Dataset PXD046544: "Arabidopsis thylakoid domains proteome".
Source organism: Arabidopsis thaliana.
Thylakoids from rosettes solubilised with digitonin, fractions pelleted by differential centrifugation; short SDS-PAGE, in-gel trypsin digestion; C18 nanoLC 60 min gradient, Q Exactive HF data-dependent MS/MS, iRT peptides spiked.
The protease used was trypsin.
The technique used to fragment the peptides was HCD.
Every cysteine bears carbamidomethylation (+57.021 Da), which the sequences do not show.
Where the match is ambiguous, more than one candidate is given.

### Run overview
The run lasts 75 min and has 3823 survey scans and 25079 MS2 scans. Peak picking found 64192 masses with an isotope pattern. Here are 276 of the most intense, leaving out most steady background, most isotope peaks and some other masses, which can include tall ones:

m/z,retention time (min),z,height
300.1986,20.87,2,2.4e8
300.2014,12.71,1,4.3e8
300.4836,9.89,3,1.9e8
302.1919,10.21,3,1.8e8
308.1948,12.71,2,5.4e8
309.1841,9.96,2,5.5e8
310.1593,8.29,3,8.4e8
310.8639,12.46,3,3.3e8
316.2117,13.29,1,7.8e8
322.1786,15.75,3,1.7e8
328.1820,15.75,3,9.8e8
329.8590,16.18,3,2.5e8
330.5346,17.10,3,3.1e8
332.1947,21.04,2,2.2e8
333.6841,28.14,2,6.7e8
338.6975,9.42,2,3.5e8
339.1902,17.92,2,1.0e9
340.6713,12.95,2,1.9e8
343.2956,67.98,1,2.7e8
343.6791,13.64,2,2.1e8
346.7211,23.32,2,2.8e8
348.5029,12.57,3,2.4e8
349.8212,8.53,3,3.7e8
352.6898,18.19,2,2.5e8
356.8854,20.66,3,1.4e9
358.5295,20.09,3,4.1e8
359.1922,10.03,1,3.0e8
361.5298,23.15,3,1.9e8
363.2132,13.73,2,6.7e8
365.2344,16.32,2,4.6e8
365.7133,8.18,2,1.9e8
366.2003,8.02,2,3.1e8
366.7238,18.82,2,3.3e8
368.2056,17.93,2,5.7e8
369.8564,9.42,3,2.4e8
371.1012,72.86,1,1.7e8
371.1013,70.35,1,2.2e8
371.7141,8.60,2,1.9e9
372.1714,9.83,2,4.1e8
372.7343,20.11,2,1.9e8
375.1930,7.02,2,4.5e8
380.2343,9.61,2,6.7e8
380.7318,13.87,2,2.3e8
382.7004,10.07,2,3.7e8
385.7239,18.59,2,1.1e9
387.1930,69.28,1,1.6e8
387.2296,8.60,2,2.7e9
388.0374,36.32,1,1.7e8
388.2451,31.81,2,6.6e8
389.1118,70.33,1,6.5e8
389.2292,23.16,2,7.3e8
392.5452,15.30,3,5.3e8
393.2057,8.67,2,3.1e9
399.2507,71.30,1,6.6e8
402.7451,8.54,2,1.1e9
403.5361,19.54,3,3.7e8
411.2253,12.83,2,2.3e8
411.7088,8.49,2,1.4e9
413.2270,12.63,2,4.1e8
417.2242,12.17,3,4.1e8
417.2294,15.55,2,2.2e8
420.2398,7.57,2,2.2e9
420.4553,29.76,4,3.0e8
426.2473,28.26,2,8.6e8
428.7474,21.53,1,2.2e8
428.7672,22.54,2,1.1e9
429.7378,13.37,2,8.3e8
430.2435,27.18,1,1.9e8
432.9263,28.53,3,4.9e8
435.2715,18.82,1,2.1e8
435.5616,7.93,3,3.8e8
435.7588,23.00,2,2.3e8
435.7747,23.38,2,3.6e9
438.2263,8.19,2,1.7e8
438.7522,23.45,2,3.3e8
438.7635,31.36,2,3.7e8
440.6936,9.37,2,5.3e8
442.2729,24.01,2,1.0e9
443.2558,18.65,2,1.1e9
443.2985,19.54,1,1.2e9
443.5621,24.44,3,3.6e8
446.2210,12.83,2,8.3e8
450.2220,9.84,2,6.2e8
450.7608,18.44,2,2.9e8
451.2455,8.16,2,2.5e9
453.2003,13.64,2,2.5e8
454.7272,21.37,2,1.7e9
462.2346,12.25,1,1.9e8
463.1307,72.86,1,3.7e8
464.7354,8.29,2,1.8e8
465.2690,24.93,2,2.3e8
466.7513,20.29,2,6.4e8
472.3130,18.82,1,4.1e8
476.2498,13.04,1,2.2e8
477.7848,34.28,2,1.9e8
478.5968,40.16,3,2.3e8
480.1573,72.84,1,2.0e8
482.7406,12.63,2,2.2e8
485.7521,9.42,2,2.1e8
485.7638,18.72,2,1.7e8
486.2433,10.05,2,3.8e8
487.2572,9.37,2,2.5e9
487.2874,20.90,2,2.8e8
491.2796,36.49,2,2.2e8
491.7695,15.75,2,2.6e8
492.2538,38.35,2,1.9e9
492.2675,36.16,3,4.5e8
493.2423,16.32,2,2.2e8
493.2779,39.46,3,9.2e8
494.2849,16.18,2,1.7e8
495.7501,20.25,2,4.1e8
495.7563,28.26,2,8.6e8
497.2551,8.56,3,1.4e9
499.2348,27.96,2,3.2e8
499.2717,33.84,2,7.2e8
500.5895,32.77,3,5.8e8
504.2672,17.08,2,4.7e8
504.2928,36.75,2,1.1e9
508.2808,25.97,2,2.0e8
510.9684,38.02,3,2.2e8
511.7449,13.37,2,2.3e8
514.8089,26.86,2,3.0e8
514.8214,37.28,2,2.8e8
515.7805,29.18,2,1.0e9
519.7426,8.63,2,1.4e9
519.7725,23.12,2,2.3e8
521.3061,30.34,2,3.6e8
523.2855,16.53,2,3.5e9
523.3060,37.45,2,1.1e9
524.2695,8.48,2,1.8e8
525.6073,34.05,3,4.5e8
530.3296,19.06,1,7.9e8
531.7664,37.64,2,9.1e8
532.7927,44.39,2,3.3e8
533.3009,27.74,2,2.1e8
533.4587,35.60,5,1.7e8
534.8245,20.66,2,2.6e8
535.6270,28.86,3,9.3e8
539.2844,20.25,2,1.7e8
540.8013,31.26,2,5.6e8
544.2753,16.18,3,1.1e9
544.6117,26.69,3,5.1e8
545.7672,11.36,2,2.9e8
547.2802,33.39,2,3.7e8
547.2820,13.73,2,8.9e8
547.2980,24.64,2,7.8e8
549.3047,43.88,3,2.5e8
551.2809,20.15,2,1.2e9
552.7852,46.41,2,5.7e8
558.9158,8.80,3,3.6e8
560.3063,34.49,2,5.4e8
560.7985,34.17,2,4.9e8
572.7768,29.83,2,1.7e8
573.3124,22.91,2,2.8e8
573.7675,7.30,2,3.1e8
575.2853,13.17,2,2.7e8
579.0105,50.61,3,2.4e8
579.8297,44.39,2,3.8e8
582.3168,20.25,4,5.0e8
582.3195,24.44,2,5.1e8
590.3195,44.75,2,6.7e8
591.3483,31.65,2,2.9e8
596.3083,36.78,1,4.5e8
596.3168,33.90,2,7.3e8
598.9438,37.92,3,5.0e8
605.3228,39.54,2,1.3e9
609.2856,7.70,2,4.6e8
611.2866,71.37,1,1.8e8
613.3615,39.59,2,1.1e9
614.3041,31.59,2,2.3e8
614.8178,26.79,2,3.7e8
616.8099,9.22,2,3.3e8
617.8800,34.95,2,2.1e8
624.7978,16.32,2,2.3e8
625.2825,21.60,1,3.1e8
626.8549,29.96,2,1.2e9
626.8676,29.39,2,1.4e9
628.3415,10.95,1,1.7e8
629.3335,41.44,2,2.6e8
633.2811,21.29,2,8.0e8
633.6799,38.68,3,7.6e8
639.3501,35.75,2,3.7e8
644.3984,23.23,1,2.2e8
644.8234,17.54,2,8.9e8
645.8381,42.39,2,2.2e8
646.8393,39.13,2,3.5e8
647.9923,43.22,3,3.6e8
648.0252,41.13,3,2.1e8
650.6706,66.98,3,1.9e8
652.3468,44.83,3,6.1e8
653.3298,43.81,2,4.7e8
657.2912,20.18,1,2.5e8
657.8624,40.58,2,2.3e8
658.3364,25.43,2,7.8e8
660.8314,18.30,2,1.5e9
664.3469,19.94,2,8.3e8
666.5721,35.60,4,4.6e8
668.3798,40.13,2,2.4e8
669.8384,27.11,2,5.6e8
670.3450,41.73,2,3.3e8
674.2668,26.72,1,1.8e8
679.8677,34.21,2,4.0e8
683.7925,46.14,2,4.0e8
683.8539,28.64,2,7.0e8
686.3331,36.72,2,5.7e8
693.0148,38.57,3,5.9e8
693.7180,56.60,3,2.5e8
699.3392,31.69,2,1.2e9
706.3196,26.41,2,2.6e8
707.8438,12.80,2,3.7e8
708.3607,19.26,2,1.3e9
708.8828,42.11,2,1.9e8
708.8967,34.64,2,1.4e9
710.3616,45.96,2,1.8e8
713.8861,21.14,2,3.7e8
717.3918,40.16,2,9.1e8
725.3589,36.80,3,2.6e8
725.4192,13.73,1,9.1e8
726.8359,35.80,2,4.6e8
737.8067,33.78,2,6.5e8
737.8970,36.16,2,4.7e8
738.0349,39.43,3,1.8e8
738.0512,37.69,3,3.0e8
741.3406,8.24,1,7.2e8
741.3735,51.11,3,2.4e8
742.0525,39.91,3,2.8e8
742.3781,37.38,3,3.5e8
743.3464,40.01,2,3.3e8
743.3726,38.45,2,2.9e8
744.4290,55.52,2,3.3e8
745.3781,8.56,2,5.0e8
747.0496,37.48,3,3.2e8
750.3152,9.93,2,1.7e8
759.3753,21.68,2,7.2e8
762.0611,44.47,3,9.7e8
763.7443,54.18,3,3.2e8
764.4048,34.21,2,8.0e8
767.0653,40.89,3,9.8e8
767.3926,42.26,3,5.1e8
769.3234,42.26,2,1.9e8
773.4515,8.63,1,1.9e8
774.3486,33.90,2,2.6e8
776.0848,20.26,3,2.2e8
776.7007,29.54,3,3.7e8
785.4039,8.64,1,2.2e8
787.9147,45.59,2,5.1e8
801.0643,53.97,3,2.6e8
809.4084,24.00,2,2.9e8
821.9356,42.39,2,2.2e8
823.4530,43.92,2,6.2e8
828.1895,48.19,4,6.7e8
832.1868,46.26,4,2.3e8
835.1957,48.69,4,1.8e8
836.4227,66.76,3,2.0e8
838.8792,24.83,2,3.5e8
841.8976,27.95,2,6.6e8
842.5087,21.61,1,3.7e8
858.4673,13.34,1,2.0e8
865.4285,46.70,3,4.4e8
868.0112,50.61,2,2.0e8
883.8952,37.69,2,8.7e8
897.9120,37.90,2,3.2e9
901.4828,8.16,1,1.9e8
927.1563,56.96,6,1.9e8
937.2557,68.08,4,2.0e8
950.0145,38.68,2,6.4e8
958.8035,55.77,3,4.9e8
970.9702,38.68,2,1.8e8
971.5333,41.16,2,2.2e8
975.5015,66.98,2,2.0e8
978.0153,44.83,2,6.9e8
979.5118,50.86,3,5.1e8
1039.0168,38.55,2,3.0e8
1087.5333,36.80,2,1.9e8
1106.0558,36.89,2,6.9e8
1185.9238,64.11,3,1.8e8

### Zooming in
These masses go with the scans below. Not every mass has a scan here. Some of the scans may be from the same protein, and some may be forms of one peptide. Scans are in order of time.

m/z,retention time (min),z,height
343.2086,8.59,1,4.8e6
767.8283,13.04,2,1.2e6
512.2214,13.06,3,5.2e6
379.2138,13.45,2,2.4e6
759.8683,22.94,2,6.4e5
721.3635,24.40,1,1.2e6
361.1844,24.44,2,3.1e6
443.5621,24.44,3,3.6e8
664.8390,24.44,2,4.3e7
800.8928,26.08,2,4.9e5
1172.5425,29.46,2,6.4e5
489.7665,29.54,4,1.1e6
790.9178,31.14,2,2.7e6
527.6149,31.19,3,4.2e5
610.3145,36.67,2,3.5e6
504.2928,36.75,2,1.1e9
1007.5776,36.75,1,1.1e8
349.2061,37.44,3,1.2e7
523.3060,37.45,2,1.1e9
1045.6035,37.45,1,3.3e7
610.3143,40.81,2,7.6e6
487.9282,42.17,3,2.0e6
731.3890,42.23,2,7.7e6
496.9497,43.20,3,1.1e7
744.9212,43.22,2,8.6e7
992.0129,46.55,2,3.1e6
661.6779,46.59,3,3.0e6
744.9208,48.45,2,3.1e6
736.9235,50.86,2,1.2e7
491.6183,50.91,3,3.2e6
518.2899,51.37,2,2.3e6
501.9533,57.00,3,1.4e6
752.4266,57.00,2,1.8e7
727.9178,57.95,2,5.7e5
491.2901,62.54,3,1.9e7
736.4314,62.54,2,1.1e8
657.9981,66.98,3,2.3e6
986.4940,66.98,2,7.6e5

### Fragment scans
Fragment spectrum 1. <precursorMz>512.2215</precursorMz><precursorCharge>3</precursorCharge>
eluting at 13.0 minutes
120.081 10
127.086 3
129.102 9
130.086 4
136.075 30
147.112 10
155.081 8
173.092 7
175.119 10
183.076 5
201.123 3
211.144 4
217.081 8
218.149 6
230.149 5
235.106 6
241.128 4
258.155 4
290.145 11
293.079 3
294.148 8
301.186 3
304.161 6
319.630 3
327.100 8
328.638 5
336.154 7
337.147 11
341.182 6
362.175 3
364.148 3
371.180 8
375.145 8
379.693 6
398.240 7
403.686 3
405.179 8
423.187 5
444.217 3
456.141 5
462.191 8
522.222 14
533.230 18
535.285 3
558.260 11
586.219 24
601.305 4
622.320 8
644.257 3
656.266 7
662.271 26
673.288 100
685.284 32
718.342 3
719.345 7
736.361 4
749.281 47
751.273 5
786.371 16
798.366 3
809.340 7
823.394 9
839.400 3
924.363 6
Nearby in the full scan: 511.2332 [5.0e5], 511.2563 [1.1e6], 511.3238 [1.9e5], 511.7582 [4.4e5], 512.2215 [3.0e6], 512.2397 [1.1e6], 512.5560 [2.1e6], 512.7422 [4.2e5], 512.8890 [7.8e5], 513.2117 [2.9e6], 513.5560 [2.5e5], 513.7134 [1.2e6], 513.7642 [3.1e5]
Assignments: {"147.112": "y_1", "294.148": "y_2", "423.187": "y_3", "586.219": "y_4", "749.281": "y_5", "375.145": "y_5++", "258.155": "b_2", "444.217": "b_4", "558.260": "b_5", "673.288": "b_6", "337.147": "b_6++", "786.371": "b_7", "129.102": "y_1-H2O", "130.086": "y_1-NH3", "230.149": "y_2-CH4SO", "405.179": "y_3-H2O", "522.222": "y_4-CH4SO", "685.284": "y_5-CH4SO", "798.366": "y_6-CH4SO", "241.128": "b_2-NH3", "656.266": "b_6-NH3", "328.638": "b_6-NH3++", "293.079": "internal-M(diox)E", "327.100": "internal-YM(diox)", "456.141": "internal-YM(diox)E", "136.075": "Imm-Y"}
Interpretation: TREGNDLYM(diox)EM(ox)K, probable
From: ATP synthase subunit beta, chloroplastic (atpB, P19366)

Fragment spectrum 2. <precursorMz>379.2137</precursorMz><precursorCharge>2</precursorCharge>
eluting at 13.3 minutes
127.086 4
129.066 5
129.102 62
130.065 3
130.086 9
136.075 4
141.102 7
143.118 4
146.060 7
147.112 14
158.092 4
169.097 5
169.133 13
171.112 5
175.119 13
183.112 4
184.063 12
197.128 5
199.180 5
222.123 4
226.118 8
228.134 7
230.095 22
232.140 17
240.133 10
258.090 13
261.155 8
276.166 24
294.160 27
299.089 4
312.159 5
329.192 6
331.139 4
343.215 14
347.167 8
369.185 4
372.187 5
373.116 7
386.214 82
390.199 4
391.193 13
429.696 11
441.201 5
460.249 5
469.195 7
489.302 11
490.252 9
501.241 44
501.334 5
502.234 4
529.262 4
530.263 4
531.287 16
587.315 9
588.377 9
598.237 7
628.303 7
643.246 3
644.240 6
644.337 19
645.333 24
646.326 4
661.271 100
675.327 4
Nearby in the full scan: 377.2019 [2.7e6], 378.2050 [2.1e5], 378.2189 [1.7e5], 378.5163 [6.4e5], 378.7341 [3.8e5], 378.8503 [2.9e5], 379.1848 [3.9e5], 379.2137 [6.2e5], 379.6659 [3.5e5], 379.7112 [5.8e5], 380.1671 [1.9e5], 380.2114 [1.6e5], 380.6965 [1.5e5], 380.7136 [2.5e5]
Assignments: {"175.119": "y_1", "276.166": "y_2", "391.193": "y_3", "587.315": "y_5", "294.160": "y_5++", "644.337": "y_6", "171.112": "b_2", "158.092": "y_1-NH3", "143.118": "a_2"}
Interpretation: LGPVDTR, confident
From: ATP synthase subunit beta, chloroplastic (atpB, P19366)

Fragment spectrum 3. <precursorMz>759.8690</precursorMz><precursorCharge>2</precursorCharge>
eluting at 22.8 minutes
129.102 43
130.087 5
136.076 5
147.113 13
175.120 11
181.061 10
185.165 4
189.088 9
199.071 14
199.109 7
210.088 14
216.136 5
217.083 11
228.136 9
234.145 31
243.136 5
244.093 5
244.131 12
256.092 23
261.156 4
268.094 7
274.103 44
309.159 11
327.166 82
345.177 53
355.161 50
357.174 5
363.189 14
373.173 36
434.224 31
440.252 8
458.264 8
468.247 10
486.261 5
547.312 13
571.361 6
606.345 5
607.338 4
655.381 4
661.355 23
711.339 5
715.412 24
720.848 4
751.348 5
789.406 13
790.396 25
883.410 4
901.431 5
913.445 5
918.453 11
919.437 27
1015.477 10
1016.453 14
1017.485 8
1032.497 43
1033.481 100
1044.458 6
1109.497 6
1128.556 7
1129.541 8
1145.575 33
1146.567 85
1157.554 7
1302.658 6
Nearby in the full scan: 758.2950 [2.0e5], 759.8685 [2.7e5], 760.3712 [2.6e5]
Assignments: {"147.113": "y_1", "234.145": "y_2", "363.189": "y_3", "434.224": "y_4", "547.312": "y_5", "661.355": "y_6", "790.396": "y_7", "919.437": "y_8", "1033.481": "y_9", "1146.567": "y_10", "1302.658": "y_12", "217.083": "b_2", "274.103": "b_3", "373.173": "b_4", "486.261": "b_5", "129.102": "y_1-H2O", "130.087": "y_1-NH3", "216.136": "y_2-H2O", "345.177": "y_3-H2O", "901.431": "y_8-H2O", "1015.477": "y_9-H2O", "1016.453": "y_9-NH3", "1128.556": "y_10-H2O", "1129.541": "y_10-NH3", "199.071": "b_2-H2O", "256.092": "b_3-H2O", "355.161": "b_4-H2O", "468.247": "b_5-H2O", "711.339": "b_7-H2O", "189.088": "a_2", "458.264": "a_5", "751.348": "prec-NH3++", "228.136": "internal-IN", "244.093": "internal-NE", "244.131": "internal-SGV"}
Interpretation: ESGVINEQ(deam)NLAESK, possible; else ESGVINEQ(deam)NIAESK, possible; else ESGVINEQN(deam)LAESK, unlikely
From: ATP synthase subunit beta, chloroplastic (atpB, P19366)

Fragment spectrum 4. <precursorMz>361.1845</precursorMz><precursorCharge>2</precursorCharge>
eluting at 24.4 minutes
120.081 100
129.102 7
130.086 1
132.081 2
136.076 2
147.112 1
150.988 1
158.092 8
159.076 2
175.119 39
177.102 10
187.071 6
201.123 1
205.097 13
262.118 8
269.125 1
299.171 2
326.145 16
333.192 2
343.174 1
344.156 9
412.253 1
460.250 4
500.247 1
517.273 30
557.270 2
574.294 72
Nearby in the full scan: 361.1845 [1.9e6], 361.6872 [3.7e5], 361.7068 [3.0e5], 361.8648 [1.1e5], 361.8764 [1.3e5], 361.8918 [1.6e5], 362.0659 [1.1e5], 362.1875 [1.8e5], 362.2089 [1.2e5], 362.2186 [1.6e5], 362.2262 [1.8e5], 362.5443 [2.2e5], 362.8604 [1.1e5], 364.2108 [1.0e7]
Assignments: {"175.119": "y_1", "460.250": "y_4", "517.273": "y_5", "574.294": "y_6", "205.097": "b_2", "262.118": "b_3", "158.092": "y_1-NH3", "344.156": "y_3-NH3", "500.247": "y_5-NH3", "557.270": "y_6-NH3", "343.174": "b_4-H2O", "177.102": "a_2", "159.076": "internal-GE-CO", "187.071": "internal-GE", "120.081": "Imm-F"}
Interpretation: FGGVGER, probable
From: ATP synthase subunit beta, chloroplastic (atpB, P19366)

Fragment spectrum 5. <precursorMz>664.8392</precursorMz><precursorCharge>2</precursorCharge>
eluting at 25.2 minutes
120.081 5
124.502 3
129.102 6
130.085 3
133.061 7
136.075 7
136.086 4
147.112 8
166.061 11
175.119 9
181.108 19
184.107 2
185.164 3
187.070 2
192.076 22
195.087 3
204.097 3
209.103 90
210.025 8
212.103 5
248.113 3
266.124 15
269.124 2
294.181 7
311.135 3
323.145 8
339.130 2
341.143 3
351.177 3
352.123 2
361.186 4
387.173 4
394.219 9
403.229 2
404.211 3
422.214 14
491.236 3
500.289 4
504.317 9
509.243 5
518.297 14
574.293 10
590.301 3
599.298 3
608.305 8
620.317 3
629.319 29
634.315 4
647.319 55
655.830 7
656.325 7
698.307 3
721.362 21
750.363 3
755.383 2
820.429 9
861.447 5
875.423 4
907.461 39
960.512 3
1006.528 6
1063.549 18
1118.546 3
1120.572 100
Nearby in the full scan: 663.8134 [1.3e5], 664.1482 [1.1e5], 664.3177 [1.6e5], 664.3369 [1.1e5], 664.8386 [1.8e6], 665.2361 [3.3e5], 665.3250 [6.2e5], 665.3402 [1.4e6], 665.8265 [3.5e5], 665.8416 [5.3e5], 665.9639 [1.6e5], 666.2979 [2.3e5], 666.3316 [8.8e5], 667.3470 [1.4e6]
Assignments: {"175.119": "y_1", "361.186": "y_3", "574.293": "y_6", "721.362": "y_7", "820.429": "y_8", "907.461": "y_9", "1006.528": "y_10", "1063.549": "y_11", "1120.572": "y_12", "629.319": "y_13++", "209.103": "b_2", "266.124": "b_3", "323.145": "b_4", "422.214": "b_5", "509.243": "b_6", "755.383": "b_8", "620.317": "y_13-H2O++", "248.113": "b_3-H2O", "491.236": "b_6-H2O", "590.301": "b_7-H2O", "181.108": "a_2", "394.219": "a_5", "655.830": "prec-H2O++", "656.325": "prec-NH3++", "187.070": "internal-GE", "195.087": "internal-HG", "351.177": "internal-HGGV", "120.081": "Imm-F"}
Interpretation: AHGGVSVFGGVGER, confident
From: ATP synthase subunit beta, chloroplastic (atpB, P19366)

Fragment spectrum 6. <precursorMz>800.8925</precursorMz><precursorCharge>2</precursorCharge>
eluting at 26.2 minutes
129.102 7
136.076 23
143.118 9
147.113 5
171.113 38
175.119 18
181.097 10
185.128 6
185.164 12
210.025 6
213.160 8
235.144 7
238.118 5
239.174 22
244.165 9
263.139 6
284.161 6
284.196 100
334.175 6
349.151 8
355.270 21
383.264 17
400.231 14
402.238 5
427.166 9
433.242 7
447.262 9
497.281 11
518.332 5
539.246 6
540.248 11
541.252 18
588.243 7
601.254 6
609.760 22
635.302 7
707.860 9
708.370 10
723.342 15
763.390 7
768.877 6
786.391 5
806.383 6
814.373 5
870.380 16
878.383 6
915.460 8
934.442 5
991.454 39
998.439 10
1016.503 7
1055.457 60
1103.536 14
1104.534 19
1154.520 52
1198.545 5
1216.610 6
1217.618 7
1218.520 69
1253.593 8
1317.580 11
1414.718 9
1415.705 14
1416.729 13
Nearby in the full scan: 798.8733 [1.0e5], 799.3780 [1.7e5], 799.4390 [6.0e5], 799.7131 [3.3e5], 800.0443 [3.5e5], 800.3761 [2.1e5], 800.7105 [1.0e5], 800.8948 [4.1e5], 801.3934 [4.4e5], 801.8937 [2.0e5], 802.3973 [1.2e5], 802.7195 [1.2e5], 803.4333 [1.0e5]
Assignments: {"175.119": "y_1", "400.231": "y_4", "497.281": "y_5", "723.342": "y_7", "870.380": "y_8", "998.439": "y_9", "1055.457": "y_10", "1218.520": "y_11", "609.760": "y_11++", "1317.580": "y_12", "171.113": "b_2", "284.196": "b_3", "383.264": "b_4", "806.383": "y_8-CH4SO", "934.442": "y_9-CH4SO", "991.454": "y_10-CH4SO", "1154.520": "y_11-CH4SO", "601.254": "y_11-NH3++", "1253.593": "y_12-CH4SO", "143.118": "a_2", "355.270": "a_4", "185.128": "internal-AL", "185.164": "internal-LV-CO", "213.160": "internal-LV", "235.144": "internal-VY-CO", "263.139": "internal-VY", "349.151": "internal-YGQ", "433.242": "internal-LVYG", "447.262": "internal-ALVY", "136.076": "Imm-Y"}
Interpretation: VALVYGQM(ox)N(-nh3)EPPGAR, likely
From: ATP synthase subunit beta, chloroplastic (atpB, P19366), if the peptide is right

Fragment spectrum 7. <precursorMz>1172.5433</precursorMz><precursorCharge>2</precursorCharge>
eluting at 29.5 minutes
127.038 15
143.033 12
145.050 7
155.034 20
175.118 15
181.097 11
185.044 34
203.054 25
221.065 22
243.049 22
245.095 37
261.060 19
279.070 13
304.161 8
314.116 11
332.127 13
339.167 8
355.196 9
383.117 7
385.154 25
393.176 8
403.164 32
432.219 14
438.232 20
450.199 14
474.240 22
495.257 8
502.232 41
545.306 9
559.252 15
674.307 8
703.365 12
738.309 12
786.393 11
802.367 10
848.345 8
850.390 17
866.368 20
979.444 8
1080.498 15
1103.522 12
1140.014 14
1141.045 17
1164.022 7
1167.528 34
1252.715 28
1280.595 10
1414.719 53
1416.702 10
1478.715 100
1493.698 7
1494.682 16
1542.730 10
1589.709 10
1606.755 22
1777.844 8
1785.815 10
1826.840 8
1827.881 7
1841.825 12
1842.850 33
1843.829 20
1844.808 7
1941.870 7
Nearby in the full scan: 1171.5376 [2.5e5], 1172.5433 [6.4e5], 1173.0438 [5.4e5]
Assignments: {"175.118": "y_1", "304.161": "y_2", "432.219": "y_3", "545.306": "y_4", "703.365": "y_6", "979.444": "y_8", "1080.498": "y_9", "1167.528": "y_10", "1280.595": "y_11", "1478.715": "y_13", "1606.755": "y_14", "1826.840": "y_16", "738.309": "b_7", "866.368": "b_8", "1494.682": "b_14", "1103.522": "y_10-CH4SO", "1414.719": "y_13-CH4SO", "848.345": "b_8-H2O", "1164.022": "prec-NH3++", "355.196": "internal-PSAV"}
Interpretation: M(diox)PSAVGYQPTLSTEM(ox)GTLQER, likely
From: ATP synthase subunit beta, chloroplastic (atpB, P19366), if the peptide is right

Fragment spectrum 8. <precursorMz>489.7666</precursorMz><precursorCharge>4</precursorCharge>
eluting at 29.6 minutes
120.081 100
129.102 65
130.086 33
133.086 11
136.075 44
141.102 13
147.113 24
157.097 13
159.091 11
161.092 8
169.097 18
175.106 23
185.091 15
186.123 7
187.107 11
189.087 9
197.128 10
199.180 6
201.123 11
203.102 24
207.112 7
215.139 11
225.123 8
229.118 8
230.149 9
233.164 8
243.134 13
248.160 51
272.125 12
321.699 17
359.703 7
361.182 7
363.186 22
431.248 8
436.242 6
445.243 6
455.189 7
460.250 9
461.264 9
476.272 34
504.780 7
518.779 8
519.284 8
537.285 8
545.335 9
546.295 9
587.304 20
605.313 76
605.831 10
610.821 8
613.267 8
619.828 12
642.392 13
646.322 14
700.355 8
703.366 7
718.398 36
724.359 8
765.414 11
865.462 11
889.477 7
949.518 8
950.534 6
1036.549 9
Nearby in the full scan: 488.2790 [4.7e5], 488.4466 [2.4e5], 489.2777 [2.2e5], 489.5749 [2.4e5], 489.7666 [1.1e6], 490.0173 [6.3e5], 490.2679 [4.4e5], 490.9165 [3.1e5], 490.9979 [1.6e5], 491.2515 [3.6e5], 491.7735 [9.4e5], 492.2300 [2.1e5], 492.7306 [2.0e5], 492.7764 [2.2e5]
Assignments: {"147.113": "y_1", "248.160": "y_2", "363.186": "y_3", "476.272": "y_4", "605.313": "y_5", "718.398": "y_6", "359.703": "y_6++", "865.462": "y_7", "203.102": "b_2", "546.295": "b_11++", "619.828": "b_12++", "129.102": "y_1-H2O", "130.086": "y_1-NH3", "230.149": "y_2-H2O", "587.304": "y_5-H2O", "185.091": "b_2-H2O", "272.125": "b_3-H2O", "537.285": "b_11-H2O++", "610.821": "b_12-H2O++", "175.106": "a_2", "141.102": "internal-AP-CO", "161.092": "internal-TS-CO", "169.097": "internal-AP", "189.087": "internal-TS", "201.123": "internal-LD-CO", "215.139": "internal-IE-CO", "225.123": "internal-IE-H2O", "229.118": "internal-LD", "243.134": "internal-IE", "120.081": "Imm-F"}
Interpretation: TTSPIHKSAPAFIELDTK, confident
From: ATP synthase subunit beta, chloroplastic (atpB, P19366)

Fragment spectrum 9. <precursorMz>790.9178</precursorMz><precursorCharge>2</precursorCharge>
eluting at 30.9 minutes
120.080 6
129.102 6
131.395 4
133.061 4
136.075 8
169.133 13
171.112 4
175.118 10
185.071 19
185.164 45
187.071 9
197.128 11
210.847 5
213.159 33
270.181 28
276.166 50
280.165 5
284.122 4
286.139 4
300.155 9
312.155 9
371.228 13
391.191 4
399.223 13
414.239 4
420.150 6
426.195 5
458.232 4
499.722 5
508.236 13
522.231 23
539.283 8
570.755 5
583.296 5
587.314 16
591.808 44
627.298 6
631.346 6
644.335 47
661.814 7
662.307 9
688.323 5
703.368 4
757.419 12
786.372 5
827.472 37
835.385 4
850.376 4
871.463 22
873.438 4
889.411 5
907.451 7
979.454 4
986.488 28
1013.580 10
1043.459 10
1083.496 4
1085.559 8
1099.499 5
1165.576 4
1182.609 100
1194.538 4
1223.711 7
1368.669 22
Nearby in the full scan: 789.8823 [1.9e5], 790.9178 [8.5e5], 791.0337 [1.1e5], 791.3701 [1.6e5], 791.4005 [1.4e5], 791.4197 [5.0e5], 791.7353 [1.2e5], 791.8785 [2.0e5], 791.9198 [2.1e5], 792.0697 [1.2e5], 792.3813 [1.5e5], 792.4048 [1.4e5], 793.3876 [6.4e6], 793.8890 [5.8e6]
Compared with scan 2, the neutral mass is about 823.41 Da heavier. Recurring here: scan 2's y_1, y_2, y_3, y_5 and y_6.
Assignments: {"175.118": "y_1", "276.166": "y_2", "391.191": "y_3", "587.314": "y_5", "644.335": "y_6", "757.419": "y_7", "871.463": "y_8", "986.488": "y_9", "1085.559": "y_10", "1182.609": "y_11", "591.808": "y_11++", "1368.669": "y_13", "213.159": "b_2", "270.181": "b_3", "399.223": "b_4", "1165.576": "y_11-NH3", "583.296": "y_11-NH3++", "185.164": "a_2", "371.228": "a_4", "169.133": "internal-PV-CO", "171.112": "internal-LG", "187.071": "internal-GE", "197.128": "internal-PV", "284.122": "internal-GEP", "300.155": "internal-LGE", "312.155": "internal-PVD", "426.195": "internal-PVDN", "539.283": "internal-PVDNL"}
Interpretation: VLGEPVDNLGPVDTR, confident
From: ATP synthase subunit beta, chloroplastic (atpB, P19366)

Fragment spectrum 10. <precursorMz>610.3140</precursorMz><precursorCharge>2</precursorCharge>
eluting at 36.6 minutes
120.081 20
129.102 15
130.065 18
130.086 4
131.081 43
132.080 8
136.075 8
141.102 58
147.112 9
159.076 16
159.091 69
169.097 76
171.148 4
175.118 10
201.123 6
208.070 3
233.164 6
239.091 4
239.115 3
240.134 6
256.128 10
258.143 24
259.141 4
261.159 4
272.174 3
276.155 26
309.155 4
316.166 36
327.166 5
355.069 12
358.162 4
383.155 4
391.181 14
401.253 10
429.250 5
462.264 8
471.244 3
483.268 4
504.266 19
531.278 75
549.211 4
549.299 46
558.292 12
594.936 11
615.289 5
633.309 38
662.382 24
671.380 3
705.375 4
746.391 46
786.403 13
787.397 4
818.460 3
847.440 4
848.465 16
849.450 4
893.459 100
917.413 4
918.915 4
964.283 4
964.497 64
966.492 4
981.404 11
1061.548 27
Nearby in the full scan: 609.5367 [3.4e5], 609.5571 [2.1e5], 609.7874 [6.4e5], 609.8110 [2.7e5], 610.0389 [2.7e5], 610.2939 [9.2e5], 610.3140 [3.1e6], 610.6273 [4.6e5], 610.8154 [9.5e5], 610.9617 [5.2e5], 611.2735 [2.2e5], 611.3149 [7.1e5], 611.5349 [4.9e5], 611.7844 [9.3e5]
Assignments: {"147.112": "y_1", "276.155": "y_2", "391.181": "y_3", "504.266": "y_4", "633.309": "y_5", "746.391": "y_6", "893.459": "y_7", "964.497": "y_8", "1061.548": "y_9", "531.278": "y_9++", "159.076": "b_2", "256.128": "b_3", "327.166": "b_4", "129.102": "y_1-H2O", "130.086": "y_1-NH3", "258.143": "y_2-H2O", "309.155": "b_4-H2O", "131.081": "a_2", "141.102": "internal-AP-CO", "169.097": "internal-AP", "233.164": "internal-FI-CO", "240.134": "internal-APA", "261.159": "internal-FI", "316.166": "internal-PAF", "358.162": "internal-ELD", "429.250": "internal-PAFI", "471.244": "internal-IELD", "558.292": "internal-PAFIE", "120.081": "Imm-F"}
Interpretation: SAPAFIELDT(fo)K, probable
From: ATP synthase subunit beta, chloroplastic (atpB, P19366)

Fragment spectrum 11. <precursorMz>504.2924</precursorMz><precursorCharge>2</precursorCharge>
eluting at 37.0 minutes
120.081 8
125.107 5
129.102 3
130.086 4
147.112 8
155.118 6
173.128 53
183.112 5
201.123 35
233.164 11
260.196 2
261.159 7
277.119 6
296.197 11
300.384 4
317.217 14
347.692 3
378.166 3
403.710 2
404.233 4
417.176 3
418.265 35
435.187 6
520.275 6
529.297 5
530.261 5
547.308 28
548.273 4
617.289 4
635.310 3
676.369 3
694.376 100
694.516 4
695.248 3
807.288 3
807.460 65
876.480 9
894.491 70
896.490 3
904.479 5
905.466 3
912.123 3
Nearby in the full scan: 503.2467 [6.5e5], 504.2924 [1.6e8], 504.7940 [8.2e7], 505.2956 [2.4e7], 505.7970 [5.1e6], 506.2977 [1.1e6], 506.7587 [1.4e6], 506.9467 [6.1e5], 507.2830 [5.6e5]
Assignments: {"147.112": "y_1", "260.196": "y_2", "317.217": "y_3", "418.265": "y_4", "547.308": "y_5", "694.376": "y_6", "347.692": "y_6++", "807.460": "y_7", "404.233": "y_7++", "894.491": "y_8", "201.123": "b_2", "129.102": "y_1-H2O", "130.086": "y_1-NH3", "529.297": "y_5-H2O", "676.369": "y_6-H2O", "876.480": "y_8-H2O", "183.112": "b_2-H2O", "296.197": "b_3-H2O", "173.128": "a_2", "233.164": "internal-IF-CO", "261.159": "internal-IF", "277.119": "internal-FE", "378.166": "internal-FET", "435.187": "internal-FETG", "120.081": "Imm-F"}
Interpretation: LSIFETGIK, confident
From: ATP synthase subunit beta, chloroplastic (atpB, P19366)

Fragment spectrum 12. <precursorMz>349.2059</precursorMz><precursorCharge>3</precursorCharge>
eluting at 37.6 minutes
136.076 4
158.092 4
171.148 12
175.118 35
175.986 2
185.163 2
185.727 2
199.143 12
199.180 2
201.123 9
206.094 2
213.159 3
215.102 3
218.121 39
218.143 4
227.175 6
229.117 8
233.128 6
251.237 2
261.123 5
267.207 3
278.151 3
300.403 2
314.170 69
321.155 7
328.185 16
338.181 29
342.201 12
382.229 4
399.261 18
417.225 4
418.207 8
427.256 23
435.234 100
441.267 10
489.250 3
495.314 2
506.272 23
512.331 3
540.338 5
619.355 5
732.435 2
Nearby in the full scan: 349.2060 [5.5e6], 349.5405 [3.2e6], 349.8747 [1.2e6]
Assignments: {"175.118": "y_1", "338.181": "y_2", "435.234": "y_3", "218.121": "y_3++", "506.272": "y_4", "619.355": "y_5", "732.435": "y_6", "199.143": "b_2", "314.170": "b_3", "427.256": "b_4", "540.338": "b_5", "158.092": "y_1-NH3", "321.155": "y_2-NH3", "417.225": "y_3-H2O", "418.207": "y_3-NH3", "171.148": "a_2", "399.261": "a_4", "199.180": "internal-LL-CO", "201.123": "internal-DL-CO", "215.102": "internal-VD", "227.175": "internal-LL", "229.117": "internal-DL", "233.128": "internal-PY-CO", "261.123": "internal-PY", "328.185": "internal-VDL", "342.201": "internal-DLL", "441.267": "internal-VDLL", "136.076": "Imm-Y"}
Interpretation: VVDLLAPYR, confident
From: ATP synthase subunit beta, chloroplastic (atpB, P19366)

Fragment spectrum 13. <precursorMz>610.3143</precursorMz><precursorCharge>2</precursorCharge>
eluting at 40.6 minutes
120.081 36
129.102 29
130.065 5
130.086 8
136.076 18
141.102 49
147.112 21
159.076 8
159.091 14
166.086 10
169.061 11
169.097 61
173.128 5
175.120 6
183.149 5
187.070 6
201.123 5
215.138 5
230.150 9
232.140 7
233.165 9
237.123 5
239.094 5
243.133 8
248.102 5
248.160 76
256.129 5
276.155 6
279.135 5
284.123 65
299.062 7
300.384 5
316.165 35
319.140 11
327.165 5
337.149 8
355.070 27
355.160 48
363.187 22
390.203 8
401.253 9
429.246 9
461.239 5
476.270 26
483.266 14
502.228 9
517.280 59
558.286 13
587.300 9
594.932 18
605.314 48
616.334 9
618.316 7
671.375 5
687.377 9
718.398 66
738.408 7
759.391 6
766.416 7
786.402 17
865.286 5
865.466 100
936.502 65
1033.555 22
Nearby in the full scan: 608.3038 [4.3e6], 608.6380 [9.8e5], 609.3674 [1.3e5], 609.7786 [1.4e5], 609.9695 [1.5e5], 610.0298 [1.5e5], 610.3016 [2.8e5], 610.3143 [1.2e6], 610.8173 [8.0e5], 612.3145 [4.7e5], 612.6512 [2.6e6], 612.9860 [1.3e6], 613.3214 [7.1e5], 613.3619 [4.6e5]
Against scan 8, this peptide measures about 736.42 Da lighter. Recurring here: scan 8's y_1, y_2, y_3, y_4, y_5, y_6 and y_7.
Assignments: {"147.112": "y_1", "248.160": "y_2", "363.187": "y_3", "476.270": "y_4", "605.314": "y_5", "718.398": "y_6", "865.466": "y_7", "936.502": "y_8", "1033.555": "y_9", "517.280": "y_9++", "187.070": "b_2", "284.123": "b_3", "355.160": "b_4", "502.228": "b_5", "129.102": "y_1-H2O", "130.086": "y_1-NH3", "230.150": "y_2-H2O", "587.300": "y_5-H2O", "169.061": "b_2-H2O", "337.149": "b_4-H2O", "159.076": "a_2", "256.129": "a_3", "327.165": "a_4", "141.102": "internal-AP-CO", "169.097": "internal-AP", "215.138": "internal-IE-CO", "243.133": "internal-IE", "316.165": "internal-PAF", "390.203": "internal-FIE", "429.246": "internal-PAFI", "461.239": "internal-AFIE", "671.375": "internal-PAFIEL", "120.081": "Imm-F"}
Interpretation: (fo)-SAPAFIELDTK, likely; else S(fo)APAFIELDTK, unlikely
From: ATP synthase subunit beta, chloroplastic (atpB, P19366)

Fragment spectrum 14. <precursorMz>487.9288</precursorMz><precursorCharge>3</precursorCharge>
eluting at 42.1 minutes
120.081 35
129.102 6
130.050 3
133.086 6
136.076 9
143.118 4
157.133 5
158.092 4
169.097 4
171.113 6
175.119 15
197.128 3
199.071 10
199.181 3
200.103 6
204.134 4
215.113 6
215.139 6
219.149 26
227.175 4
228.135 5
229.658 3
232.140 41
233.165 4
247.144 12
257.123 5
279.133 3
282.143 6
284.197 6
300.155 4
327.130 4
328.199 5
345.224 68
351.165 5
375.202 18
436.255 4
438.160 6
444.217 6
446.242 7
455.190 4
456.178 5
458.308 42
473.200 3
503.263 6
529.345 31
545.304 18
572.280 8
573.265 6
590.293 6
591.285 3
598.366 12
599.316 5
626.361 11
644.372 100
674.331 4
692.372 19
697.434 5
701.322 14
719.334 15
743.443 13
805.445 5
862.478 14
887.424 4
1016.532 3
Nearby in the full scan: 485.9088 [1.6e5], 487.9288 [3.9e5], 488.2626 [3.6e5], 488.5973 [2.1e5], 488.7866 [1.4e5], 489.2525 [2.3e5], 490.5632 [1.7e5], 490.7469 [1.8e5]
Assignments: {"175.119": "y_1", "232.140": "y_2", "345.224": "y_3", "458.308": "y_4", "229.658": "y_4++", "529.345": "y_5", "644.372": "y_6", "743.443": "y_7", "1016.532": "y_10", "247.144": "b_2", "375.202": "b_3", "446.242": "b_4", "503.263": "b_5", "590.293": "b_6", "719.334": "b_7", "158.092": "y_1-NH3", "215.113": "y_2-NH3", "328.199": "y_3-NH3", "626.361": "y_6-H2O", "599.316": "y_12-H2O++", "572.280": "b_6-H2O", "573.265": "b_6-NH3", "701.322": "b_7-H2O", "219.149": "a_2", "143.118": "internal-LG-CO", "171.113": "internal-LG", "199.181": "internal-LL-CO", "200.103": "internal-QA", "227.175": "internal-LL", "228.135": "internal-VQ", "257.123": "internal-QAG", "282.143": "internal-S(fo)AL-H2O", "284.197": "internal-LLG", "300.155": "internal-S(fo)AL", "120.081": "Imm-F"}
Interpretation: FVQAGSEVS(fo)ALLGR, probable
From: ATP synthase subunit beta, chloroplastic (atpB, P19366)

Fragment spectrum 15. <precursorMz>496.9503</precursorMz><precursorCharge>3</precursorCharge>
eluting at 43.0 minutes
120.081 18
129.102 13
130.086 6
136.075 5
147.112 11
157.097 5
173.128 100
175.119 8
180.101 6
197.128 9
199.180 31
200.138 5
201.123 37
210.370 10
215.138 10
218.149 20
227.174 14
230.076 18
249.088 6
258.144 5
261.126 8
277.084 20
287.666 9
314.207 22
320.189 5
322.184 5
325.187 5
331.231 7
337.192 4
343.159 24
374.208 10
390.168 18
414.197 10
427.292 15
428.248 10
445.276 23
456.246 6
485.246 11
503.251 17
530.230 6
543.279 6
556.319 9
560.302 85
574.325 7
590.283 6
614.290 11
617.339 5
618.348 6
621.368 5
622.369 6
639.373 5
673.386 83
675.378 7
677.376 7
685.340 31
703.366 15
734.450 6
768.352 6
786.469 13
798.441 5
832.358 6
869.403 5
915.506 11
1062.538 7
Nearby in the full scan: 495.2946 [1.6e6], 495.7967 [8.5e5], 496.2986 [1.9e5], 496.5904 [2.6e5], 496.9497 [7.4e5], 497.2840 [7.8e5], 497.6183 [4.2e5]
Assignments: {"147.112": "y_1", "218.149": "y_2", "331.231": "y_3", "445.276": "y_4", "560.302": "y_5", "673.386": "y_6", "337.192": "y_6++", "786.469": "y_7", "915.506": "y_8", "1062.538": "y_9", "201.123": "b_2", "314.207": "b_3", "427.292": "b_4", "574.325": "b_5", "703.366": "b_6", "129.102": "y_1-H2O", "130.086": "y_1-NH3", "200.138": "y_2-H2O", "428.248": "y_4-NH3", "543.279": "y_5-NH3", "556.319": "b_5-H2O", "639.373": "b_6-CH4SO", "798.441": "b_7-H2O", "173.128": "a_2", "199.180": "internal-LI-CO", "227.174": "internal-LI", "230.076": "internal-N(deam)N", "249.088": "internal-M(ox)E-CO", "261.126": "internal-IM(ox)", "277.084": "internal-M(ox)E", "343.159": "internal-IN(deam)N", "374.208": "internal-LIM(ox)", "390.168": "internal-IM(ox)E", "414.197": "internal-N(deam)NIA", "456.246": "internal-LIN(deam)N", "503.251": "internal-LIM(ox)E"}
Interpretation: TVLIM(ox)ELIN(deam)NIAK, confident
From: ATP synthase subunit beta, chloroplastic (atpB, P19366)

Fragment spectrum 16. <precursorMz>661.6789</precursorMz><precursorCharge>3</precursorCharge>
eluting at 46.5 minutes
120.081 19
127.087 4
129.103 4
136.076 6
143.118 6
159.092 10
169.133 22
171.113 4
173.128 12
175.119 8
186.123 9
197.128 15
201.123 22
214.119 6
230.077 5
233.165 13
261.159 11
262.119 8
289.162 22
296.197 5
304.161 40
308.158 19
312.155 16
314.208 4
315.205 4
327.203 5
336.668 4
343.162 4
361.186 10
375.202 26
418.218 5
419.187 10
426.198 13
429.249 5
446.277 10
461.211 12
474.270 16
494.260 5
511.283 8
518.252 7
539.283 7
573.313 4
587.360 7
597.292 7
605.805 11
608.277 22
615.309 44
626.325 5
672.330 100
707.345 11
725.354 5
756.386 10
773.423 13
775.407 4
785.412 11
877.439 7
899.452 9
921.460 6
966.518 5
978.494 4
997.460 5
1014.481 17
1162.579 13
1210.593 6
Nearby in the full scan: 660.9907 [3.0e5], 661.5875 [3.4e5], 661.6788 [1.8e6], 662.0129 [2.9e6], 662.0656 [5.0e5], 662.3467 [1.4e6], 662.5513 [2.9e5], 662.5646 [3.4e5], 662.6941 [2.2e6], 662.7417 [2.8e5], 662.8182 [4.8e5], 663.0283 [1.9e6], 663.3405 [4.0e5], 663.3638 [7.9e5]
Assignments: {"175.119": "y_1", "304.161": "y_2", "419.187": "y_3", "518.252": "y_4", "615.309": "y_5", "308.158": "y_5++", "672.330": "y_6", "336.668": "y_6++", "785.412": "y_7", "899.452": "y_8", "1014.481": "y_9", "1210.593": "y_11", "605.805": "y_11++", "261.159": "b_2", "375.202": "b_3", "474.270": "b_4", "773.423": "b_7", "597.292": "y_5-H2O", "997.460": "y_9-NH3", "756.386": "b_7-NH3", "233.165": "a_2", "446.277": "a_4", "143.118": "internal-LG-CO", "169.133": "internal-PV-CO", "171.113": "internal-LG", "186.123": "internal-NV-CO", "197.128": "internal-PV", "214.119": "internal-NV", "230.077": "internal-DN", "262.119": "internal-FN", "312.155": "internal-PVD", "327.203": "internal-NVL", "343.162": "internal-DNL", "361.186": "internal-FNV", "426.198": "internal-PVDN", "539.283": "internal-PVDNL", "120.081": "Imm-F"}
Interpretation: IFNVLGEPVDNLGPVDT(fo)R, probable
From: ATP synthase subunit beta, chloroplastic (atpB, P19366)

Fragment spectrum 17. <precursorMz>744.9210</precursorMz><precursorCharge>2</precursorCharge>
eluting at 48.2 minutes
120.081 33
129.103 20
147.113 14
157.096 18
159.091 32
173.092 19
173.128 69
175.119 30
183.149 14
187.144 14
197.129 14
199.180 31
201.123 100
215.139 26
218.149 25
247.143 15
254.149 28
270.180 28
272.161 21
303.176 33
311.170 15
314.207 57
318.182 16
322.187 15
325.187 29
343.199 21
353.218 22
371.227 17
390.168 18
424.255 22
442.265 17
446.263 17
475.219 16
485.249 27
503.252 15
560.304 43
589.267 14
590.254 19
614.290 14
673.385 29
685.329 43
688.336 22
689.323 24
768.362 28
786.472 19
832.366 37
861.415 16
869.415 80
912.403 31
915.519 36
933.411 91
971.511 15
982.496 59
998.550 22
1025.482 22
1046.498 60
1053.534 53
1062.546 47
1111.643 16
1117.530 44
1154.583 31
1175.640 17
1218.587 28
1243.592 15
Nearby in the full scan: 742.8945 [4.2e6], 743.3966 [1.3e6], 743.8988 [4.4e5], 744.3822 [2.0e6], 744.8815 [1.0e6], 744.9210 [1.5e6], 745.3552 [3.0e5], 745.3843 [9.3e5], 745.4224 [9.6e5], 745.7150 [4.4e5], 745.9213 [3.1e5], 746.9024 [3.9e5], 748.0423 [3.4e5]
Same neutral mass as scan 15, in a different charge state, but 5 min later. A modification may sit on another residue here, which would move the fragments between the two sites. Recurring here: scan 15's b_3, y_1, y_2, y_5, y_6, y_7, y_8 and y_9.
Assignments: {"147.113": "y_1", "218.149": "y_2", "446.263": "y_4", "560.304": "y_5", "673.385": "y_6", "786.472": "y_7", "915.519": "y_8", "1062.546": "y_9", "1175.640": "y_10", "201.123": "b_2", "314.207": "b_3", "129.103": "y_1-H2O", "998.550": "y_9-CH4SO", "173.128": "a_2", "390.168": "internal-IM(ox)E", "503.252": "internal-LIM(ox)E"}
Interpretation: TVLIM(ox)ELINN(deam)IAK, probable; else TVLIM(ox)ELIN(deam)NIAK, unlikely
From: ATP synthase subunit beta, chloroplastic (atpB, P19366)

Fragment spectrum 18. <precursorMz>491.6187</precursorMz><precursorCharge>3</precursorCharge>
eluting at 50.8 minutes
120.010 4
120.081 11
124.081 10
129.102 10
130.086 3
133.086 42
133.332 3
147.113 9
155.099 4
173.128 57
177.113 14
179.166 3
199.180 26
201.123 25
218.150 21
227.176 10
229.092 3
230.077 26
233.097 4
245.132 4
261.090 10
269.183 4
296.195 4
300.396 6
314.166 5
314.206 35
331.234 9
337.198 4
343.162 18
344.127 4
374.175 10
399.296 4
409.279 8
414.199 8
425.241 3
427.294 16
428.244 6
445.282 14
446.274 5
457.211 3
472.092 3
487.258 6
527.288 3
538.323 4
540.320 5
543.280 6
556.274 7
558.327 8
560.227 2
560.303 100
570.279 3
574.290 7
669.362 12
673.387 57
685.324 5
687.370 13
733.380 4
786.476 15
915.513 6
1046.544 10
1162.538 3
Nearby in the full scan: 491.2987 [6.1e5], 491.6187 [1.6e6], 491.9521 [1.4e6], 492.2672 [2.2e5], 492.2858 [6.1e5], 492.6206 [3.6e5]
Compared with scan 17, this peptide measures about 15.99 Da lighter. Recurring here: scan 17's b_2, b_3, y_1, y_2, y_5, y_6, y_7 and y_8. Moved by the same mass: that scan's y_9 to 1046.544.
Assignments: {"147.113": "y_1", "218.150": "y_2", "331.234": "y_3", "445.282": "y_4", "560.303": "y_5", "673.387": "y_6", "337.198": "y_6++", "786.476": "y_7", "915.513": "y_8", "1046.544": "y_9", "201.123": "b_2", "314.206": "b_3", "427.294": "b_4", "558.327": "b_5", "687.370": "b_6", "129.102": "y_1-H2O", "130.086": "y_1-NH3", "428.244": "y_4-NH3", "543.280": "y_5-NH3", "296.195": "b_3-H2O", "409.279": "b_4-H2O", "540.320": "b_5-H2O", "669.362": "b_6-H2O", "173.128": "a_2", "399.296": "a_4", "199.180": "internal-LI-CO", "227.176": "internal-LI", "230.077": "internal-N(deam)N", "233.097": "internal-ME-CO", "245.132": "internal-IM", "261.090": "internal-ME", "343.162": "internal-IN(deam)N", "374.175": "internal-IME", "414.199": "internal-N(deam)NIA", "487.258": "internal-LIME"}
Interpretation: TVLIMELIN(deam)NIAK, probable
From: ATP synthase subunit beta, chloroplastic (atpB, P19366)

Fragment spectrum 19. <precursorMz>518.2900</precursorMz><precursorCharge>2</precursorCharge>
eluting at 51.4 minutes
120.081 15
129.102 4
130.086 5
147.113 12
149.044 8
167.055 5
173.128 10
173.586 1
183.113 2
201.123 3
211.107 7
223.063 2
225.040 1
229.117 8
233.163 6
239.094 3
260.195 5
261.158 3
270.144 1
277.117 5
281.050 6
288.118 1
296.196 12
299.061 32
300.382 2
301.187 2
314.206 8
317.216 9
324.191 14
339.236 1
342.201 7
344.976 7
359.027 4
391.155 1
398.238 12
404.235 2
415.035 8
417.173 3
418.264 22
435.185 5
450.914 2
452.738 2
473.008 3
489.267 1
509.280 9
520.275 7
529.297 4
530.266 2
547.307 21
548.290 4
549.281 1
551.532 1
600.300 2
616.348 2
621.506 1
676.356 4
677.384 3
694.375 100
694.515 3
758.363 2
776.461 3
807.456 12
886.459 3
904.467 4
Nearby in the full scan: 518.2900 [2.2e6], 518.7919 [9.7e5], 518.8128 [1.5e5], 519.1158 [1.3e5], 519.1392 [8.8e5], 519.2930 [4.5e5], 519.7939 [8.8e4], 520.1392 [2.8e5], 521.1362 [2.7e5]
Assignments: {"147.113": "y_1", "260.195": "y_2", "317.216": "y_3", "418.264": "y_4", "547.307": "y_5", "694.375": "y_6", "807.456": "y_7", "404.235": "y_7++", "229.117": "b_2", "342.201": "b_3", "489.267": "b_4", "129.102": "y_1-H2O", "130.086": "y_1-NH3", "529.297": "y_5-H2O", "676.356": "y_6-H2O", "904.467": "y_8-H2O", "452.738": "y_8-H2O++", "211.107": "b_2-H2O", "324.191": "b_3-H2O", "600.300": "b_5-H2O", "758.363": "b_7-H2O", "201.123": "a_2", "314.206": "a_3", "509.280": "prec-H2O++", "233.163": "internal-IF-CO", "261.158": "internal-IF", "277.117": "internal-FE", "288.118": "internal-ETG", "435.185": "internal-FETG", "120.081": "Imm-F"}
Interpretation: LS(fo)IFETGIK, possible; else (fo)-LSIFETGIK, possible
From: ATP synthase subunit beta, chloroplastic (atpB, P19366)

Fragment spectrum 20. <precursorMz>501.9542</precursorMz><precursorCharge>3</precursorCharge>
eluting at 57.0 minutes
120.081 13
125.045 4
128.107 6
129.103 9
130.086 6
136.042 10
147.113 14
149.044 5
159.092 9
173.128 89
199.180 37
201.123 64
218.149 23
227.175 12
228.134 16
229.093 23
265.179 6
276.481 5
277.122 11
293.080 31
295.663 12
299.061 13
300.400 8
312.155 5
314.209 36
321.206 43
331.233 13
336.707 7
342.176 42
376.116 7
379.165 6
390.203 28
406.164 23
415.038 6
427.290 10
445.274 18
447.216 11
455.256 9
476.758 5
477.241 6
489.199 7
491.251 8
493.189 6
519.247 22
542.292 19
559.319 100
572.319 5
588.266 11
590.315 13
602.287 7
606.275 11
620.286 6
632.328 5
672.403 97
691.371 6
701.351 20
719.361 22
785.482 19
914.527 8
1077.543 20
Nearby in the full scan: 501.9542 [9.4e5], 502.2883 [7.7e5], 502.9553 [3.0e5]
Relative to scan 18, the neutral mass is about 31.01 Da heavier. The peaks in common include that scan's b_2, b_3, b_4, y_1, y_2, y_3 and y_4.
Assignments: {"147.113": "y_1", "218.149": "y_2", "331.233": "y_3", "445.274": "y_4", "559.319": "y_5", "672.403": "y_6", "336.707": "y_6++", "785.482": "y_7", "914.527": "y_8", "201.123": "b_2", "314.209": "b_3", "427.290": "b_4", "590.315": "b_5", "719.361": "b_6", "129.103": "y_1-H2O", "130.086": "y_1-NH3", "542.292": "y_5-NH3", "701.351": "b_6-H2O", "173.128": "a_2", "691.371": "a_6", "199.180": "internal-LI-CO", "227.175": "internal-LI", "228.134": "internal-IN", "229.093": "internal-NN", "277.122": "internal-IM(diox)", "293.080": "internal-M(diox)E", "342.176": "internal-INN", "390.203": "internal-LIM(diox)", "406.164": "internal-IM(diox)E", "455.256": "internal-LINN", "519.247": "internal-LIM(diox)E"}
Interpretation: TVLIM(diox)ELINNIAK, probable
From: ATP synthase subunit beta, chloroplastic (atpB, P19366)

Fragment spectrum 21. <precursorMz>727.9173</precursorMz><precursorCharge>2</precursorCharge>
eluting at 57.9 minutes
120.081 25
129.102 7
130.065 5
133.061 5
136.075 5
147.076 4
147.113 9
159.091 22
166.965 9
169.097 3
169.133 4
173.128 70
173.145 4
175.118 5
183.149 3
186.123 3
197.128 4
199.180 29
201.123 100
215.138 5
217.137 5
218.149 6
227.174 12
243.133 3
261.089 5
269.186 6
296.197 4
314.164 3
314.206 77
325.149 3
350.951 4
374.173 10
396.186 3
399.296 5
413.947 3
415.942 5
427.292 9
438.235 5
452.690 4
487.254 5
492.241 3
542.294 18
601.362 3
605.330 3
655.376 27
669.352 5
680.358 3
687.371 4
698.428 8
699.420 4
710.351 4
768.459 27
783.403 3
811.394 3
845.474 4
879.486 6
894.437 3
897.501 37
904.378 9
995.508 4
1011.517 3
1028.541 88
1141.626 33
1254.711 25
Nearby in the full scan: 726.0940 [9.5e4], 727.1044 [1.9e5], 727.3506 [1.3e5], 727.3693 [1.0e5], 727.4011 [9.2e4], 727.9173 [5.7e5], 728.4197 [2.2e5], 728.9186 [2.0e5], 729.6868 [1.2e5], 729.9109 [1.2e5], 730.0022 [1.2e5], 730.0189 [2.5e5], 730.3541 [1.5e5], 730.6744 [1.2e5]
Assignments: {"147.113": "y_1", "218.149": "y_2", "542.294": "y_5", "655.376": "y_6", "768.459": "y_7", "897.501": "y_8", "1028.541": "y_9", "1141.626": "y_10", "1254.711": "y_11", "201.123": "b_2", "314.206": "b_3", "427.292": "b_4", "687.371": "b_6", "129.102": "y_1-H2O", "879.486": "y_8-H2O", "1011.517": "y_9-NH3", "296.197": "b_3-H2O", "173.128": "a_2", "399.296": "a_4", "199.180": "internal-LI-CO", "215.138": "internal-EL-CO", "227.174": "internal-LI", "243.133": "internal-EL", "261.089": "internal-ME", "325.149": "internal-IN(-nh3)N", "374.173": "internal-IME", "396.186": "internal-N(-nh3)NIA", "438.235": "internal-LIN(-nh3)N", "487.254": "internal-LIME"}
Interpretation: TVLIMELIN(-nh3)NIAK, unlikely; else TVLIMELINN(-nh3)IAK, unlikely
From: ATP synthase subunit beta, chloroplastic (atpB, P19366), if the peptide is right

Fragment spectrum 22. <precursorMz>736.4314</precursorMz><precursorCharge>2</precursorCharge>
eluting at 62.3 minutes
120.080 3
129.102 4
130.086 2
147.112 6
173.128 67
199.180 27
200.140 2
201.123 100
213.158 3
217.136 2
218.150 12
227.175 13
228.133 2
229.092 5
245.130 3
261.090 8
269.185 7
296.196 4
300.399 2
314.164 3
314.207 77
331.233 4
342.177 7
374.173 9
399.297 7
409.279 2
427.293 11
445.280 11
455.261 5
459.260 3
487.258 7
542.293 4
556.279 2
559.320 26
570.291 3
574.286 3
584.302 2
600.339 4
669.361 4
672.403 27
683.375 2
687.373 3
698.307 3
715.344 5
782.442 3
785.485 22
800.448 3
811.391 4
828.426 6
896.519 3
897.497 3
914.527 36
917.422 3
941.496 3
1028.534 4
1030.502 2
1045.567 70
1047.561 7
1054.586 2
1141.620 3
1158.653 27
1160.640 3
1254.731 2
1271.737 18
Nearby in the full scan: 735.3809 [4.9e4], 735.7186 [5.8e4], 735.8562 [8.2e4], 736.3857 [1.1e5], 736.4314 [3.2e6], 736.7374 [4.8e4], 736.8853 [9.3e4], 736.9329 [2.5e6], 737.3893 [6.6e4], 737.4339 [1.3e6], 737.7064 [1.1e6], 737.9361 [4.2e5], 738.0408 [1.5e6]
Relative to scan 18, the neutral mass is about 0.99 Da lighter. Recurring here: that scan's b_2, b_3, b_4, b_6, y_1, y_2, y_3 and y_4. Moved by the same mass: scan 18's y_5 to 559.320, y_6 to 672.403, y_7 to 785.485, y_8 to 914.527, y_9 to 1045.567.
Assignments: {"147.112": "y_1", "218.150": "y_2", "331.233": "y_3", "445.280": "y_4", "559.320": "y_5", "672.403": "y_6", "785.485": "y_7", "914.527": "y_8", "1045.567": "y_9", "1158.653": "y_10", "1271.737": "y_11", "201.123": "b_2", "314.207": "b_3", "427.293": "b_4", "687.373": "b_6", "800.448": "b_7", "1141.620": "b_10", "129.102": "y_1-H2O", "130.086": "y_1-NH3", "200.140": "y_2-H2O", "542.293": "y_5-NH3", "896.519": "y_8-H2O", "897.497": "y_8-NH3", "1028.534": "y_9-NH3", "296.196": "b_3-H2O", "409.279": "b_4-H2O", "669.361": "b_6-H2O", "782.442": "b_7-H2O", "173.128": "a_2", "399.297": "a_4", "199.180": "internal-LI-CO", "213.158": "internal-VL", "217.136": "internal-IM-CO", "227.175": "internal-LI", "228.133": "internal-IN", "229.092": "internal-NN", "245.130": "internal-IM", "261.090": "internal-ME", "342.177": "internal-INN", "374.173": "internal-IME", "455.261": "internal-LINN", "487.258": "internal-LIME"}
Interpretation: TVLIMELINNIAK, confident
From: ATP synthase subunit beta, chloroplastic (atpB, P19366)

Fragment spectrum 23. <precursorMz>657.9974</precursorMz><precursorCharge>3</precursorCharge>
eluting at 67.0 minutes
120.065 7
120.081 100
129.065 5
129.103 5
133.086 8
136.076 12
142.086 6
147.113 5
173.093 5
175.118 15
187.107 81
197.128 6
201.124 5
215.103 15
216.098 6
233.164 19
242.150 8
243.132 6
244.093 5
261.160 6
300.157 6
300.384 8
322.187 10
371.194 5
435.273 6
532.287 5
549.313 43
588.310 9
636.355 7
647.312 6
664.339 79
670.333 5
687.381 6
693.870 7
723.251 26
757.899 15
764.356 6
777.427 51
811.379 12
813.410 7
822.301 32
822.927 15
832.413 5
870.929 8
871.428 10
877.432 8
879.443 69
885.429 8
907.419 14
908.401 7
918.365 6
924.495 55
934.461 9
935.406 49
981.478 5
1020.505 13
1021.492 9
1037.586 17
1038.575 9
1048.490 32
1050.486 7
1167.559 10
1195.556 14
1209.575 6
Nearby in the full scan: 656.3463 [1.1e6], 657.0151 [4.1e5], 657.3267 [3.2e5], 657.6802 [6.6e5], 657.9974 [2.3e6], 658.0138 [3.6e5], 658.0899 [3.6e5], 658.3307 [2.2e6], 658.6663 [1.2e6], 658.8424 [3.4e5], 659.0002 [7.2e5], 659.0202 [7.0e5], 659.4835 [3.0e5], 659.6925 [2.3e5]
Assignments: {"175.118": "y_1", "322.187": "y_2", "435.273": "y_3", "549.313": "y_4", "664.339": "y_5", "777.427": "y_6", "924.495": "y_7", "1037.586": "y_8", "693.870": "y_11++", "757.899": "y_12++", "879.443": "y_14++", "215.103": "b_2", "723.251": "b_6", "935.406": "b_8", "1048.490": "b_9", "1195.556": "b_10", "532.287": "y_4-NH3", "647.312": "y_5-NH3", "813.410": "y_13-H2O++", "870.929": "y_14-NH3++", "187.107": "a_2", "1167.559": "a_10", "216.098": "internal-NE-CO", "233.164": "internal-LF-CO", "244.093": "internal-NE", "261.160": "internal-LF", "120.081": "Imm-F", "871.428": "y_14-NH3++ M+1"}
Interpretation: DVNEQDVLLFIDNIFR with a sodium ion in place of a proton (+21.982 Da) (unlocalised), probable
From: ATP synthase subunit beta, chloroplastic (atpB, P19366)

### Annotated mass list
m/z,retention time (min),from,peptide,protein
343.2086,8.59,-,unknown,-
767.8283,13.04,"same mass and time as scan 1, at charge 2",TREGNDLYM(diox)EM(ox)K,atpB
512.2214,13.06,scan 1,TREGNDLYM(diox)EM(ox)K,atpB
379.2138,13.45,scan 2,LGPVDTR,atpB
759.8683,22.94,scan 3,ESGVINEQ(deam)NLAESK (site uncertain),atpB
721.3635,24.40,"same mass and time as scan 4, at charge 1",FGGVGER,atpB
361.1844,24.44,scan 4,FGGVGER,atpB
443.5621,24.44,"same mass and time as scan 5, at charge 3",AHGGVSVFGGVGER,atpB
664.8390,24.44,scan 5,AHGGVSVFGGVGER,atpB
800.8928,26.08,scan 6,VALVYGQM(ox)N(-nh3)EPPGAR (uncertain),"atpB, if the peptide is right"
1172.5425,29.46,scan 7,M(diox)PSAVGYQPTLSTEM(ox)GTLQER (uncertain),"atpB, if the peptide is right"
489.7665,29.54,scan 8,TTSPIHKSAPAFIELDTK,atpB
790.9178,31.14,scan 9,VLGEPVDNLGPVDTR,atpB
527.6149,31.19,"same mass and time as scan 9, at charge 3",VLGEPVDNLGPVDTR,atpB
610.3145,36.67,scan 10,SAPAFIELDT(fo)K,atpB
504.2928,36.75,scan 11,LSIFETGIK,atpB
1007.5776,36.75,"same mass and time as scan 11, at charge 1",LSIFETGIK,atpB
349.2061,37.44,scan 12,VVDLLAPYR,atpB
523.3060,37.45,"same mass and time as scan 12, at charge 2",VVDLLAPYR,atpB
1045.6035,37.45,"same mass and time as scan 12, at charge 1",VVDLLAPYR,atpB
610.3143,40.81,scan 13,(fo)-SAPAFIELDTK (site uncertain),atpB
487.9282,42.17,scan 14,FVQAGSEVS(fo)ALLGR,atpB
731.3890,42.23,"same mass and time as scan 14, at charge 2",FVQAGSEVS(fo)ALLGR,atpB
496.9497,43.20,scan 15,TVLIM(ox)ELIN(deam)NIAK,atpB
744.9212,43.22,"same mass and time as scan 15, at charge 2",TVLIM(ox)ELIN(deam)NIAK,atpB
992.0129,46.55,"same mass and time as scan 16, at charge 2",IFNVLGEPVDNLGPVDT(fo)R,atpB
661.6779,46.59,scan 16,IFNVLGEPVDNLGPVDT(fo)R,atpB
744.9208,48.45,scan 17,TVLIM(ox)ELINN(deam)IAK (site uncertain),atpB
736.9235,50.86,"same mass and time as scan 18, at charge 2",TVLIMELIN(deam)NIAK,atpB
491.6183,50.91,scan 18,TVLIMELIN(deam)NIAK,atpB
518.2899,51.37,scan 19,LS(fo)IFETGIK (site uncertain),atpB
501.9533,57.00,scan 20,TVLIM(diox)ELINNIAK,atpB
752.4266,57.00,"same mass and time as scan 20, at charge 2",TVLIM(diox)ELINNIAK,atpB
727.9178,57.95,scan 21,TVLIMELIN(-nh3)NIAK (only a guess),"atpB, if the peptide is right"
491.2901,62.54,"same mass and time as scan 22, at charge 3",TVLIMELINNIAK,atpB
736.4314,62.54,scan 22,TVLIMELINNIAK,atpB
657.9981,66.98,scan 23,"DVNEQDVLLFIDNIFR, carrying a sodium ion in place of a proton (+21.982 Da) at an undetermined site",atpB
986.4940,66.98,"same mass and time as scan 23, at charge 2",DVNEQDVLLFIDNIFR with a sodium ion in place of a proton (+21.982 Da); the site is not settled,atpB

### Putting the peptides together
- Scans 1, 2, 3, 4, 5, 8, 9, 10, 11, 12, 13, 14, 15, 16, 17, 18, 19, 20, 22 and 23: 14 peptides of ATP synthase subunit beta, chloroplastic (atpB, P19366). These scans cover residues 110-163, 179-231 and 262-291 of its 498 residues. Scans 6, 7 and 21 may belong here too.